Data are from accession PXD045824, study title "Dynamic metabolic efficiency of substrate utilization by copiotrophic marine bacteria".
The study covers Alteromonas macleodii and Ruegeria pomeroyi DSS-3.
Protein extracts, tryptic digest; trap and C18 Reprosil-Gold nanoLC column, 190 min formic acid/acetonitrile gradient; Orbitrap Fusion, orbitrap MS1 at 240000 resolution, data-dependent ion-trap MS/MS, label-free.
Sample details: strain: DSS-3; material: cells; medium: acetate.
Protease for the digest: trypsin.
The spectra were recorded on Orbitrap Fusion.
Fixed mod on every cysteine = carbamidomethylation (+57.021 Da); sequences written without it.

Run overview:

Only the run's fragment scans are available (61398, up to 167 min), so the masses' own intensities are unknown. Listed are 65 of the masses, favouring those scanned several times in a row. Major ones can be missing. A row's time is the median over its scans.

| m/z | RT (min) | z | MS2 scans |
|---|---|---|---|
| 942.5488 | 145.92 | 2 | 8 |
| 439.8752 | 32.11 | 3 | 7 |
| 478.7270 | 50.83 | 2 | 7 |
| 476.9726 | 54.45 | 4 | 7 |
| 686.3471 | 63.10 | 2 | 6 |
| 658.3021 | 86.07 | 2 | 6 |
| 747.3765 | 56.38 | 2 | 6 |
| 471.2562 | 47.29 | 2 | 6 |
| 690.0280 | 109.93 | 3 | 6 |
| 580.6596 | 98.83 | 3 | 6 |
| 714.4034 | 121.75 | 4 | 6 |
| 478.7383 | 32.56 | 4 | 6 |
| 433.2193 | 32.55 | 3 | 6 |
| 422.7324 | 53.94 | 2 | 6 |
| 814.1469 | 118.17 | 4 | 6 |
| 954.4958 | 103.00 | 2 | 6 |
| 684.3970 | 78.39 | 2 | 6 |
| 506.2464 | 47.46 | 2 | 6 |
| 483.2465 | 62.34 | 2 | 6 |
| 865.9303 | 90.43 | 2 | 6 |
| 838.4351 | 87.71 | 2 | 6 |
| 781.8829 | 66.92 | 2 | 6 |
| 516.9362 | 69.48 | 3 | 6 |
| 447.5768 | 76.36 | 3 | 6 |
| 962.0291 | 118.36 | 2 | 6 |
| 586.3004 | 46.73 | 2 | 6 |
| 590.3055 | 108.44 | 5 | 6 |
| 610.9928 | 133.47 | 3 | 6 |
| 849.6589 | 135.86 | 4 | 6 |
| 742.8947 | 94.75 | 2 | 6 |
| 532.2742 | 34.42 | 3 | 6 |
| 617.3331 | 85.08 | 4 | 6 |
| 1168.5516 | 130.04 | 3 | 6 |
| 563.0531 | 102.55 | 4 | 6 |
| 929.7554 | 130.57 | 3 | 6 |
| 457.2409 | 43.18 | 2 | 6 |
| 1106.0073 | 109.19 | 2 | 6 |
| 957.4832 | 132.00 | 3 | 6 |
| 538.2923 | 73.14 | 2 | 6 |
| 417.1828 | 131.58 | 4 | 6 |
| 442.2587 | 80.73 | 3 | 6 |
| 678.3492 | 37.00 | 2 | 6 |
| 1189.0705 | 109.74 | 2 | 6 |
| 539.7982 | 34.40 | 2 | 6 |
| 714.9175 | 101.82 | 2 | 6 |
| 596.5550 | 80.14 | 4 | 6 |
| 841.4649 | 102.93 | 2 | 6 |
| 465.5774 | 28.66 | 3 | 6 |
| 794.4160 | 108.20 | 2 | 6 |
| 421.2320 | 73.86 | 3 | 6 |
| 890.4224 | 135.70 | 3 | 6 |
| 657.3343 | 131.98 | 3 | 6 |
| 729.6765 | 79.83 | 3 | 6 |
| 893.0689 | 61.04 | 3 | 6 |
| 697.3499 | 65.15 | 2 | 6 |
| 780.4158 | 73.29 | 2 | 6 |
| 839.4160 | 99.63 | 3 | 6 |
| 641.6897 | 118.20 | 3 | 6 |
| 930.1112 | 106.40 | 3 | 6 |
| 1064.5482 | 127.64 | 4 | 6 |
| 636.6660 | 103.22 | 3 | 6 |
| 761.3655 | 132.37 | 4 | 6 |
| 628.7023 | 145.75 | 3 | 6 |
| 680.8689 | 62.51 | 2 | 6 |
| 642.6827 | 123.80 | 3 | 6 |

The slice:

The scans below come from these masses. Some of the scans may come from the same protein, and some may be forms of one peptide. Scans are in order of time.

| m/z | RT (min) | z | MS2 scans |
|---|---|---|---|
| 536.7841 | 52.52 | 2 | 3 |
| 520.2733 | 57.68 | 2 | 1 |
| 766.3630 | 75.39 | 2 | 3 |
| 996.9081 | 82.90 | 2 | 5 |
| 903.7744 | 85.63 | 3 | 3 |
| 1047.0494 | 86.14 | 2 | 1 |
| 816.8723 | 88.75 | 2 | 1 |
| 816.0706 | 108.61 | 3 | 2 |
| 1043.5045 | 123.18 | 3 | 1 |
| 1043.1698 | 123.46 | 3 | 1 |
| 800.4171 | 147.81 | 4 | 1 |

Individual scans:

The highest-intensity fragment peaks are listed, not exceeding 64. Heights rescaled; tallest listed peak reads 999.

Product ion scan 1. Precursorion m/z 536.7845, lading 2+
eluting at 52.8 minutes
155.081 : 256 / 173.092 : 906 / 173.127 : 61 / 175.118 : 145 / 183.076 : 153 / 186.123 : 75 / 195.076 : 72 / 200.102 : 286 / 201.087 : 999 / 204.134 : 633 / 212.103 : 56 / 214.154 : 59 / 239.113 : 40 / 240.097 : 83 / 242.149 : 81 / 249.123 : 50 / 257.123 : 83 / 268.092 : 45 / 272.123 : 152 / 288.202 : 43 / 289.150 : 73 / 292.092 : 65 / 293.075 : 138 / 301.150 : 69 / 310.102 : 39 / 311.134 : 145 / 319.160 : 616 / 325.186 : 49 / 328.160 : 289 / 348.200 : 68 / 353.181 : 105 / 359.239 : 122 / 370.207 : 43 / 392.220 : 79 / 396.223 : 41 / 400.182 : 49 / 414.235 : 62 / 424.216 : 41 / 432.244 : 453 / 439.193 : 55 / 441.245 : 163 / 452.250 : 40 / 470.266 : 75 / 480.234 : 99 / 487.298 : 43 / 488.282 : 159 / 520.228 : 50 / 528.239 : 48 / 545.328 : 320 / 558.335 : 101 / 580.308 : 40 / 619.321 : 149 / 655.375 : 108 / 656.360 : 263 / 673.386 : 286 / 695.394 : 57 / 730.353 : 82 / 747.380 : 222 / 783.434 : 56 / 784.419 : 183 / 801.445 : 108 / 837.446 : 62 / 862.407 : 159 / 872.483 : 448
Leading candidate: AEAQQIIDGK
Estimated confidence: secure, 99%
Ion assignments: y(2) (204.134), y(3) (319.160), y(4) (432.244), y(5) (545.328), y(6) (673.386), y(7) (801.445), y(8) (872.483), b(2) (201.087), b(3) (272.123), b(4) (400.182), b(5) (528.239), y(2)-H2O (186.123), y(3)-H2O (301.150), y(4)-H2O (414.235), y(6)-H2O (655.375), y(6)-NH3 (656.360), y(7)-H2O (783.434), y(7)-NH3 (784.419), y(7)-H2O++ (392.220), b(2)-H2O (183.076), a(2) (173.092), internal AQ (200.102), internal QI-CO (214.154), internal QI (242.149), internal QQ (257.123), internal AQQ (328.160), internal QQI (370.207), internal AQQI (441.245)

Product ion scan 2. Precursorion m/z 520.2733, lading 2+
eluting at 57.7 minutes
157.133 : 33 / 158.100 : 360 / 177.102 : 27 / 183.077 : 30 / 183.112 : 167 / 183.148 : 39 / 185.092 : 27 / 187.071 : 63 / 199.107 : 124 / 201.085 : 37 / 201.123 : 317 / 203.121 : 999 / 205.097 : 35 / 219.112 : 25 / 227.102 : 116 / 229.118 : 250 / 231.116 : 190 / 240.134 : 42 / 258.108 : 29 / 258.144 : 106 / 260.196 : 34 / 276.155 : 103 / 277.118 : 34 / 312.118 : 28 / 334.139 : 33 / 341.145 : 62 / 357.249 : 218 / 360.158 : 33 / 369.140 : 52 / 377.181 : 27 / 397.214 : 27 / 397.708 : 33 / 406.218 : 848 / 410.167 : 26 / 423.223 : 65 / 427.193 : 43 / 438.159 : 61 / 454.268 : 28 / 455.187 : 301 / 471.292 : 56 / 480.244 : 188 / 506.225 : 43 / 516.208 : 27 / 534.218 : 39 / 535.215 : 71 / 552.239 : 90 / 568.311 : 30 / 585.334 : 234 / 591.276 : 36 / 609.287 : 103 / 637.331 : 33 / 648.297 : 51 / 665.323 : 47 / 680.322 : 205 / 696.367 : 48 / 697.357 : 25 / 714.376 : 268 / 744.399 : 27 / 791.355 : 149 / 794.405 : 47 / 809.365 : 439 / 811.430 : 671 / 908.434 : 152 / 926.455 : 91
Leading candidate: IDPENNPLK
Estimated confidence: secure, 99%
Ion assignments: y(2) (260.196), y(3) (357.249), y(4) (471.292), y(5) (585.334), y(6) (714.376), y(7) (811.430), y(7)++ (406.218), y(8) (926.455), b(2) (229.118), y(4)-NH3 (454.268), y(5)-NH3 (568.311), y(6)-H2O (696.367), y(6)-NH3 (697.357), y(7)-NH3 (794.405), y(7)-H2O++ (397.214), y(7)-NH3++ (397.708), a(2) (201.123), internal PE-CO (199.107), internal PE (227.102), internal PEN (341.145), internal PENN (455.187), internal PENNP (552.239), internal PENNPL (665.323)
Apparently also in the isolation window: MVEAEGFEK, charge 2, m/z 520.24; its peaks: b(2) (231.116), y(2) (276.155), b(3) (360.158), y(3) (423.223), y(4) (480.244), y(5) (609.287), y(6) (680.322), y(7) (809.365), y(8) (908.434)

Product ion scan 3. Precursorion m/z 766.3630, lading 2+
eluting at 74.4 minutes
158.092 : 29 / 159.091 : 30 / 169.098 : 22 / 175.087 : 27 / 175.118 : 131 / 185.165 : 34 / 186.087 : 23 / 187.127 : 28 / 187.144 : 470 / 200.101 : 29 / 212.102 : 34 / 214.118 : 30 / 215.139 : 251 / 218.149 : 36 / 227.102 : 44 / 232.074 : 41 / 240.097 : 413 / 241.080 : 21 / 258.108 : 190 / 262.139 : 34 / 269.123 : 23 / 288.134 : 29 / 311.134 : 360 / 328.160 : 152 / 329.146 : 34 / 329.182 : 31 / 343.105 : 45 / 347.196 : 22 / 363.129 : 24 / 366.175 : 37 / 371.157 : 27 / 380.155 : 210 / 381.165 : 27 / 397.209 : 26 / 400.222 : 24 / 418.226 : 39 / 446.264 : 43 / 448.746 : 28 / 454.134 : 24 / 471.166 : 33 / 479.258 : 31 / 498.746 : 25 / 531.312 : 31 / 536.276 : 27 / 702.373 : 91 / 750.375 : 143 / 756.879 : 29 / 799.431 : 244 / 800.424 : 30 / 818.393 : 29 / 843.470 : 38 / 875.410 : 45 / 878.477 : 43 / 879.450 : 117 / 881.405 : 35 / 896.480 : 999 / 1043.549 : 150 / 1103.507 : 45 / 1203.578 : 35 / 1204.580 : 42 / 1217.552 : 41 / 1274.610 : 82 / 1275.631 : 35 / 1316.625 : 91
Leading candidate: EQACFPPGNLGVDK
Estimated confidence: secure, 99%
Ion assignments: y(2) (262.139), y(4) (418.226), y(5) (531.312), y(7) (702.373), y(8) (799.431), y(8)++ (400.222), y(9) (896.480), y(9)++ (448.746), y(10) (1043.549), y(11) (1203.578), y(12) (1274.610), b(2) (258.108), b(3) (329.146), y(9)-H2O (878.477), y(9)-NH3 (879.450), b(2)-H2O (240.097), b(2)-NH3 (241.080), b(3)-H2O (311.134), b(4)-H2O (471.166), internal QA (200.101), internal AC (232.074), internal PGN (269.123), internal PPGN (366.175), internal PPGNL (479.258), y(11) isotope (1204.580)

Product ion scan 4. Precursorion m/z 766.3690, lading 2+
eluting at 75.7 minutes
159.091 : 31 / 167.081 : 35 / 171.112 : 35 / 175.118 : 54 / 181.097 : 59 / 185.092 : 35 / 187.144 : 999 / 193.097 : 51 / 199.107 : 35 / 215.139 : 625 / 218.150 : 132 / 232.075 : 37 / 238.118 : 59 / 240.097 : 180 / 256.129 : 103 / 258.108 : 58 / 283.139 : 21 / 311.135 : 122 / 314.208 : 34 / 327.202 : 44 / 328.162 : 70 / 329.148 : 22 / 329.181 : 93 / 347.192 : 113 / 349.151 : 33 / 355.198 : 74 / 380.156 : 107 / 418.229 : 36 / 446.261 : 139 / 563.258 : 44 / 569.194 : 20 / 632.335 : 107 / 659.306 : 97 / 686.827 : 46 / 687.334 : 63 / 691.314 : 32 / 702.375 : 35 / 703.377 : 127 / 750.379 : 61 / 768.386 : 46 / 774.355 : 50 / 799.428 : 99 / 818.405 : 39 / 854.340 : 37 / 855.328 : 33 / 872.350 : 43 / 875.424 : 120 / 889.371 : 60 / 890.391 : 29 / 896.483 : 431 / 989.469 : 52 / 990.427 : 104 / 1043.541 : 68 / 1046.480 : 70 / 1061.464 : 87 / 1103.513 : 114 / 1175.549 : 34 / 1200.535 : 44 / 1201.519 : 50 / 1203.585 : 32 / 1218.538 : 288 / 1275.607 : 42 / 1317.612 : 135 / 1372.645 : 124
The same precursor as scan 3. Shared peaks include scan 3's b(2), b(3), y(4), y(7), y(8), y(9), y(10) and y(11).
Leading candidate: EQACFPPGNLGVDK
Estimated confidence: probable, 90%
Ion assignments: y(4) (418.229), y(7) (702.375), y(8) (799.428), y(9) (896.483), y(10) (1043.541), y(11) (1203.585), b(2) (258.108), b(3) (329.148), b(2)-H2O (240.097), b(3)-H2O (311.135)

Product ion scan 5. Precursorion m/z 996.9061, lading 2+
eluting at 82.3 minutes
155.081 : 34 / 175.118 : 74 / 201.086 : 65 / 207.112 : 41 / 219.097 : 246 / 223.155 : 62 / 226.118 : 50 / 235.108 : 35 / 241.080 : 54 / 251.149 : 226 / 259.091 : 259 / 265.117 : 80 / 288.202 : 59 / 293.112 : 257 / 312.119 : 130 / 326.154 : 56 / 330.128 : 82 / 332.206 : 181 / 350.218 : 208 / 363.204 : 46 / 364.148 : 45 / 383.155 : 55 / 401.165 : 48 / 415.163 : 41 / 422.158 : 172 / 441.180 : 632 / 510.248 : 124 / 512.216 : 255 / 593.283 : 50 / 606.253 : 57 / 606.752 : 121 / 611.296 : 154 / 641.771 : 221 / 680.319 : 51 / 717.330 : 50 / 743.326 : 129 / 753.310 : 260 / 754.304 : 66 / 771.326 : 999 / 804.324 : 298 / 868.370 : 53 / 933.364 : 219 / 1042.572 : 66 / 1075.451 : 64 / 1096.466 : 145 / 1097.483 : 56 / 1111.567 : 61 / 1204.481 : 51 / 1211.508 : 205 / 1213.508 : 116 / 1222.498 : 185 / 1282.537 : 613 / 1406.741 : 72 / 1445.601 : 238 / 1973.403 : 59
Leading candidate: HLVCTCPPMDAYEEAAE
Estimated confidence: secure, 99%
Ion assignments: y(2) (219.097), y(11) (1222.498), b(2) (251.149), b(3) (350.218), b(4) (510.248), b(5) (611.296), b(6) (771.326), b(9) (1096.466), b(10) (1211.508), b(10)++ (606.253), b(11) (1282.537), b(11)++ (641.771), b(12) (1445.601), y(2)-H2O (201.086), y(4)-H2O (401.165), y(11)-H2O (1204.481), b(3)-H2O (332.206), b(5)-H2O (593.283), b(6)-H2O (753.310), a(2) (223.155), a(6) (743.326), internal AY-CO (207.112), internal AY (235.108), internal EE-H2O (241.080), internal EE (259.091), internal YE-CO (265.117), internal YE (293.112), internal EEA-H2O (312.119), internal PPM (326.154), internal EEA (330.128), internal AYE (364.148), internal PMDA (415.163), internal YEE (422.158), internal PPMD (441.180), internal PPMDA (512.216)

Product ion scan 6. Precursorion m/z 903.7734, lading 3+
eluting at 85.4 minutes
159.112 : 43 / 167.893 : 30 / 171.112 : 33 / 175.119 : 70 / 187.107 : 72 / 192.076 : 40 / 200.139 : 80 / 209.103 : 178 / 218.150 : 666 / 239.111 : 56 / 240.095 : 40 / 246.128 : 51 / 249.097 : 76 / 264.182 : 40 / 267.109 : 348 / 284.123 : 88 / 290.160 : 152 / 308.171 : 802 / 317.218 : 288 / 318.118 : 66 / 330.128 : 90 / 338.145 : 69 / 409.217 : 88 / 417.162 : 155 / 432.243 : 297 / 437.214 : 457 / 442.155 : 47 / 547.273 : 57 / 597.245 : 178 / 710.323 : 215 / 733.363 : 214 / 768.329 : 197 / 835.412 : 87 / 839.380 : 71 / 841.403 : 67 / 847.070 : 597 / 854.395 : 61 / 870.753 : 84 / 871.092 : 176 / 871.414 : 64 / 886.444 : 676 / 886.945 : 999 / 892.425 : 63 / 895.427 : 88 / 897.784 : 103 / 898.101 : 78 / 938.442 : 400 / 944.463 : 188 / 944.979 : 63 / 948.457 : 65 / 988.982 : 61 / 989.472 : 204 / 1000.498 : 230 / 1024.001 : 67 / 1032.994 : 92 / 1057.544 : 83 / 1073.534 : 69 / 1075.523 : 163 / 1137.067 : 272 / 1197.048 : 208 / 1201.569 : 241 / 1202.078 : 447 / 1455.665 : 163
Leading candidate: VAHECILDTRPLNDEGGVSVDDVAK
Estimated confidence: secure, 99%
Ion assignments: y(2) (218.150), y(3) (317.218), y(3)++ (159.112), y(4) (432.243), y(5) (547.273), y(7) (733.363), y(11) (1075.523), y(17)++ (886.444), y(19)++ (1000.498), y(21)++ (1137.067), y(22)++ (1201.569), y(23)+++ (847.070), y(24)+++ (870.753), b(2) (171.112), b(3) (308.171), b(4) (437.214), b(5) (597.245), b(6) (710.323), b(8) (938.442), b(18)++ (988.982), b(22)++ (1197.048), y(2)-H2O (200.139), b(3)-H2O (290.160), a(4) (409.217), p-H2O+++ (897.784), p-NH3+++ (898.101), internal VS (187.107), internal AH (209.103), internal HE-CO (239.111), internal HE-H2O (249.097), internal HE (267.109), internal VDD (330.128), internal AHE (338.145), internal SVDD (417.162), y(24)+++ isotope (871.092), y(17)++ isotope (886.945), y(22)++ isotope (1202.078)

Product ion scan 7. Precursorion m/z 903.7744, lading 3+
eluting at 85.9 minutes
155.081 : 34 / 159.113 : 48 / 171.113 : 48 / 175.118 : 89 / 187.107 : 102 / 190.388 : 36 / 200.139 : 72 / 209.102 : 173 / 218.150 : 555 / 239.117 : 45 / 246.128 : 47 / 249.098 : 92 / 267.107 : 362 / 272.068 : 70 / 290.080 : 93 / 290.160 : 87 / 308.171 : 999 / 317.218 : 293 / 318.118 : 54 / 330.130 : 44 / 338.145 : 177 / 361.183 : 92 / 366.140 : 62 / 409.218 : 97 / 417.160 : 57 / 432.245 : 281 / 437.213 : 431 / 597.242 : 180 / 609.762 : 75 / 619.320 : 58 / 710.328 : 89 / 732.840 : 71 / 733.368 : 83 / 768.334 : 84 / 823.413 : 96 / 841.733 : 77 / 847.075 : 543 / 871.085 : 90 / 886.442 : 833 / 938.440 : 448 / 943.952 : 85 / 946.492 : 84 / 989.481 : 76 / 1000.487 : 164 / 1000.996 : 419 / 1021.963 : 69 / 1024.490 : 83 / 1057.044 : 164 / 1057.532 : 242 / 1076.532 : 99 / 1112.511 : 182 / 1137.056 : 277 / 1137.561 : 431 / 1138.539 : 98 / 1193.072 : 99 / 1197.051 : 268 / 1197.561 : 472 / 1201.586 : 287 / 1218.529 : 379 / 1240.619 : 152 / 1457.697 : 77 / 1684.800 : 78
Same precursor as scan 6. The peaks in common include scan 6's y(3)++, y(4), y(7), y(17)++, y(19)++, y(21)++, y(22)++ and y(23)+++.
Leading candidate: VAHECILDTRPLNDEGGVSVDDVAK
Estimated confidence: secure, 99%
Ion assignments: y(2) (218.150), y(3) (317.218), y(3)++ (159.113), y(4) (432.245), y(7) (733.368), y(10) (946.492), y(17)++ (886.442), y(18)++ (943.952), y(19)++ (1000.487), y(20)++ (1057.044), y(21)++ (1137.056), y(22)++ (1201.586), y(23)+++ (847.075), b(2) (171.113), b(3) (308.171), b(4) (437.213), b(5) (597.242), b(6) (710.328), b(7) (823.413), b(8) (938.440), b(22)++ (1197.051), y(2)-H2O (200.139), y(22)-NH3++ (1193.072), b(3)-H2O (290.160), a(4) (409.218), internal VS (187.107), internal AH (209.102), internal HE-H2O (249.098), internal HE (267.107), internal EC-H2O (272.068), internal EC (290.080), internal VDD (330.130), internal AHE (338.145), internal SVDD (417.160), y(21)++ isotope (1137.561), b(22)++ isotope (1197.561)

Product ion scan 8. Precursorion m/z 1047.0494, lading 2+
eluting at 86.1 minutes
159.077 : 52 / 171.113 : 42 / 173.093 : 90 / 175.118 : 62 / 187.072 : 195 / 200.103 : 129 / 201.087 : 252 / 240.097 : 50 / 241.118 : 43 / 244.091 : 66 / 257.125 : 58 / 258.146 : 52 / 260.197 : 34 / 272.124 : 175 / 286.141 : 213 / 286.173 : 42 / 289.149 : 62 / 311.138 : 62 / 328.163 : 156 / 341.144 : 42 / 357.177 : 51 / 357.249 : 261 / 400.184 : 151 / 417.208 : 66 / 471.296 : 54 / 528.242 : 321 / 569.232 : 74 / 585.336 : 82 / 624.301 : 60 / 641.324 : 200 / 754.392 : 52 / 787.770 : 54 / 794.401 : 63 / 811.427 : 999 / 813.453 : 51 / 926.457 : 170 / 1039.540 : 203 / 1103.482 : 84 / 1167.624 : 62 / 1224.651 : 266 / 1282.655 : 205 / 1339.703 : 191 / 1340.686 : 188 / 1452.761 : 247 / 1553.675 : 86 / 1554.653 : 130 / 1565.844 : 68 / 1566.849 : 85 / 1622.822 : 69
Against scan 1, the neutral mass is about 1020.53 Da heavier. Recurring here: scan 1's b(2), b(3), b(4) and b(5). Moved by the same mass: scan 1's y(2) to 1224.651 (y(11) here), y(3) to 1339.703 (y(12) here), y(4) to 1452.761 (y(13) here), y(5) to 1565.844 (y(14) here).
Leading candidate: AEAQQIIDGKIDPENNPLK
Estimated confidence: secure, 99%
Ion assignments: y(2) (260.197), y(3) (357.249), y(4) (471.296), y(5) (585.336), y(7) (811.427), y(9) (1039.540), y(11) (1224.651), y(12) (1339.703), y(13) (1452.761), y(14) (1565.844), b(2) (201.087), b(3) (272.124), b(4) (400.184), b(5) (528.242), b(6) (641.324), b(9) (926.457), b(11) (1167.624), b(12) (1282.655), b(15) (1622.822), y(7)-NH3 (794.401), b(6)-NH3 (624.301), a(2) (173.093), internal AQ (200.103), internal EN (244.091), internal QQ (257.125), internal IDG (286.141), internal AQQ (328.163), internal PEN (341.144), y(14) isotope (1566.849)

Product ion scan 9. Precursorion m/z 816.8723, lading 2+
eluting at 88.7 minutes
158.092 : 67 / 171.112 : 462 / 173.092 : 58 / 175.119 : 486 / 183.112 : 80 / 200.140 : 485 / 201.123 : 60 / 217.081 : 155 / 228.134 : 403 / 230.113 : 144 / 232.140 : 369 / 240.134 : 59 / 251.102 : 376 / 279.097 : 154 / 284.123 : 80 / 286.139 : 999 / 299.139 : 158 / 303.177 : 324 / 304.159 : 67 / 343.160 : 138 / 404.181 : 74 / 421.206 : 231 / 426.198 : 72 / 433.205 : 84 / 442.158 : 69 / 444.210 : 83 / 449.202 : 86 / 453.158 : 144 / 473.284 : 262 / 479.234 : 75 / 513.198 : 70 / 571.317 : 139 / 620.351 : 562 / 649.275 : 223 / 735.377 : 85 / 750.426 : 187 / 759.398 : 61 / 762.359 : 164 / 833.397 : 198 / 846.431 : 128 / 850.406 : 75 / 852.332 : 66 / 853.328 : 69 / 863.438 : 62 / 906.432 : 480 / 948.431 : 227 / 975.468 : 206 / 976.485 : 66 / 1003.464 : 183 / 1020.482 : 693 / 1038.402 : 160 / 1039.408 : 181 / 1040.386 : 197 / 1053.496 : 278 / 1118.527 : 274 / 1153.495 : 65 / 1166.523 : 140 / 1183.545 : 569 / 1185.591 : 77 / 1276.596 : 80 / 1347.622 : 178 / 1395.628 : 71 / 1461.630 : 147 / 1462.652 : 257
Leading candidate: no confident match

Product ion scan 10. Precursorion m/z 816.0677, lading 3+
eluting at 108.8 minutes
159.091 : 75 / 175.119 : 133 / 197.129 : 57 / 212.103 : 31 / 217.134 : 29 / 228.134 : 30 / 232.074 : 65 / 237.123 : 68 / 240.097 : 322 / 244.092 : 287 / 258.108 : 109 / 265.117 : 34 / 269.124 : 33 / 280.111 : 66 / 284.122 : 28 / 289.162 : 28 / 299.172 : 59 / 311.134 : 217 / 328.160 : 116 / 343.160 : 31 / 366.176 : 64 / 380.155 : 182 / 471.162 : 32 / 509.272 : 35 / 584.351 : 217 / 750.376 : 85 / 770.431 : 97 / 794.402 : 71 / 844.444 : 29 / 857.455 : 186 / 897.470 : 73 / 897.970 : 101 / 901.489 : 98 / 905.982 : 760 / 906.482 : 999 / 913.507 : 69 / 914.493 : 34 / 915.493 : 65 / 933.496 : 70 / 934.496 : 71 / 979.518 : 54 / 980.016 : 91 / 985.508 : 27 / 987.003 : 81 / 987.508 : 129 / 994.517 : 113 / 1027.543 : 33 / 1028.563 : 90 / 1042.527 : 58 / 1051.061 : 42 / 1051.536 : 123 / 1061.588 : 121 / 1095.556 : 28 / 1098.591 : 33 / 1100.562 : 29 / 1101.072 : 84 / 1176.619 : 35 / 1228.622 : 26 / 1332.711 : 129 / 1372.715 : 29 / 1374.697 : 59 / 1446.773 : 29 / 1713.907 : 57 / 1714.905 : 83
Against scan 4, the neutral mass is about 914.46 Da heavier. Recurring here: that scan's b(2). Shifted by that mass: scan 4's y(4) to 1332.711 (y(11) here), y(8) to 1713.907 (y(15) here).
Leading candidate: EQACFPPGNLGVDKYWPVVNR
Estimated confidence: secure, 99%
Ion assignments: y(1) (175.119), y(2) (289.162), y(5) (584.351), y(6) (770.431), y(7) (933.496), y(8) (1061.588), y(9) (1176.619), y(11) (1332.711), y(15) (1713.907), y(15)++ (857.455), y(16)++ (905.982), y(17)++ (979.518), b(2) (258.108), y(16)-NH3++ (897.470), b(2)-H2O (240.097), b(3)-H2O (311.134), b(4)-H2O (471.162), internal PV (197.129), internal NL (228.134), internal AC (232.074), internal PGN (269.124), internal PPGN (366.176), Imm-W (159.091), y(16)-NH3++ isotope (897.970), y(16)++ isotope (906.482), y(7) isotope (934.496), y(17)++ isotope (980.016), y(15) isotope (1714.905)

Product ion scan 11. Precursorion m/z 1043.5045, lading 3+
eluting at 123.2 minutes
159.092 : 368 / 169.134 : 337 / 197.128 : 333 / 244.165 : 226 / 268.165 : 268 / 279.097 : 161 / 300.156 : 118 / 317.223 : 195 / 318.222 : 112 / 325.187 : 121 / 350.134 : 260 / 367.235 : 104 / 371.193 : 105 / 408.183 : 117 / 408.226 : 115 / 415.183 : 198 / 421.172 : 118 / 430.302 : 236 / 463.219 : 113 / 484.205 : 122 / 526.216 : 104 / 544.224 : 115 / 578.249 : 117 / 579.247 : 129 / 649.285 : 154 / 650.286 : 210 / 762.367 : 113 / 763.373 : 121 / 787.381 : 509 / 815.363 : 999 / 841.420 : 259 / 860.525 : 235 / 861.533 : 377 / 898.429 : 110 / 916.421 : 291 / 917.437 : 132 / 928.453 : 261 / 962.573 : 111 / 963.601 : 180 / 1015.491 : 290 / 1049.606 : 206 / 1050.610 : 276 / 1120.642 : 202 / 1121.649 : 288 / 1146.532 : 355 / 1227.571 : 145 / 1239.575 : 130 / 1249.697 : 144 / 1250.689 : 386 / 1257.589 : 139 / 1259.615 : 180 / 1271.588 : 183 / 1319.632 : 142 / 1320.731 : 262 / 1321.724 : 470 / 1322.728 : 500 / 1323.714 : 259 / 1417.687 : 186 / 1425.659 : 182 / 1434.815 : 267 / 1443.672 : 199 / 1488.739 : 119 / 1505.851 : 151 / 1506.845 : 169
Leading candidate: LIDSGFHAPTMSWPVAGTLMVEPTESEPK as its M+1 isotope
Estimated confidence: probable, 90%
Ion assignments: y(2) (244.165), y(7) (787.381), y(8) (916.421), y(9) (1015.491), y(10) (1146.532), y(11) (1259.615), y(13) (1417.687), b(8) (841.420), b(12) (1257.589), b(13) (1443.672), b(12)-H2O (1239.575), b(13)-H2O (1425.659), internal PVA (268.165), internal PVAG (325.187), internal PTES (415.183), internal PTESE (544.224), Imm-W (159.092)

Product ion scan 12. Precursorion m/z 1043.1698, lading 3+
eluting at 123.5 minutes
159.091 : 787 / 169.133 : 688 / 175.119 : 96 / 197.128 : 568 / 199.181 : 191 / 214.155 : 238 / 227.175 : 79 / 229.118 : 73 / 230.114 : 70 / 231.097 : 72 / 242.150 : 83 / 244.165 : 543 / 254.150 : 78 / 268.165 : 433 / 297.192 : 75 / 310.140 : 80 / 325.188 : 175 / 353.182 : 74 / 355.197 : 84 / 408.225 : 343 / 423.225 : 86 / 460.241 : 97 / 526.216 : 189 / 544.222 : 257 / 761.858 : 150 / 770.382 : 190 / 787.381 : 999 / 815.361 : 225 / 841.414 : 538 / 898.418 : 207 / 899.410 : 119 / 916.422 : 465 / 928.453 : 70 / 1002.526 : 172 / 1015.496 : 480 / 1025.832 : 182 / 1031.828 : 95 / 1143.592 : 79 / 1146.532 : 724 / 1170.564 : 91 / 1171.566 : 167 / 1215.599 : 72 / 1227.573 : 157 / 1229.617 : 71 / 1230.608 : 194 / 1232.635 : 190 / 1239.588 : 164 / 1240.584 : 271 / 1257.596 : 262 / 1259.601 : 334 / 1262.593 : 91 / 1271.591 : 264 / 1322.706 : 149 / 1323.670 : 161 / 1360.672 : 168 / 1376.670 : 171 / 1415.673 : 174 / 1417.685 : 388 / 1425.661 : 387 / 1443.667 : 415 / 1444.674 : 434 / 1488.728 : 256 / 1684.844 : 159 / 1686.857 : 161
Leading candidate: LIDSGFHAPTMSWPVAGTLMVEPTESEPK
Estimated confidence: secure, 99%
Ion assignments: y(2) (244.165), y(4) (460.241), y(7) (787.381), y(8) (916.422), y(9) (1015.496), y(10) (1146.532), y(11) (1259.601), y(12) (1360.672), y(13) (1417.685), y(14) (1488.728), y(16) (1684.844), b(2) (227.175), b(7) (770.382), b(8) (841.414), b(11) (1170.564), b(12) (1257.596), b(13) (1443.667), y(3)-H2O (355.197), y(8)-H2O (898.418), y(8)-NH3 (899.410), b(12)-H2O (1239.588), b(13)-H2O (1425.661), b(14)-H2O++ (761.858), a(2) (199.181), a(13) (1415.673), internal PV-CO (169.133), internal PV (197.128), internal ID (229.118), internal AGT (230.114), internal TE (231.097), internal PVA (268.165), internal PVAG (325.188), internal PTESE (544.222), Imm-W (159.091), b(13) isotope (1444.674)

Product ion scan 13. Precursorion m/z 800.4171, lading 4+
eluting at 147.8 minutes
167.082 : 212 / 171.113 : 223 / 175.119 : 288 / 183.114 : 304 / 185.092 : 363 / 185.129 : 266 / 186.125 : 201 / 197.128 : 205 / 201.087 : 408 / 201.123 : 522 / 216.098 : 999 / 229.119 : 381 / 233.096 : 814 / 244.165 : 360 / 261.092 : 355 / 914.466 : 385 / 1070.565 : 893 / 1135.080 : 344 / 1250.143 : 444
Leading candidate: unidentified

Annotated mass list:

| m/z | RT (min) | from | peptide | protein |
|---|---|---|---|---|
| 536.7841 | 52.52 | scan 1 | AEAQQIIDGK | gcvP |
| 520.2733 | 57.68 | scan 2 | IDPENNPLK | gcvP |
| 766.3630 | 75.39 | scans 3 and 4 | EQACFPPGNLGVDK | gcvP |
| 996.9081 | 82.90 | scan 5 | HLVCTCPPMDAYEEAAE | gcvP |
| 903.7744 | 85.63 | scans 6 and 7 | VAHECILDTRPLNDEGGVSVDDVAK | gcvP |
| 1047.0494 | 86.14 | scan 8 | AEAQQIIDGKIDPENNPLK | gcvP |
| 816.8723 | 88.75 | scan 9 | unknown | - |
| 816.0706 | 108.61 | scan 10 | EQACFPPGNLGVDKYWPVVNR | gcvP |
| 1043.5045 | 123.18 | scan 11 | LIDSGFHAPTMSWPVAGTLMVEPTESEPK as its M+1 isotope | gcvP |
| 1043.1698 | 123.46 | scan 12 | LIDSGFHAPTMSWPVAGTLMVEPTESEPK | gcvP |
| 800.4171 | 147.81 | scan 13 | unknown | - |

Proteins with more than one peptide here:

- Scans 1, 2, 3, 4, 5, 6, 7, 8, 10, 11 and 12: 8 peptides of Glycine dehydrogenase (decarboxylating) (gcvP, Q5LLG8). These scans cover residues 800-824, 826-854, 869-887, 907-927 and 936-952 of its 952 residues.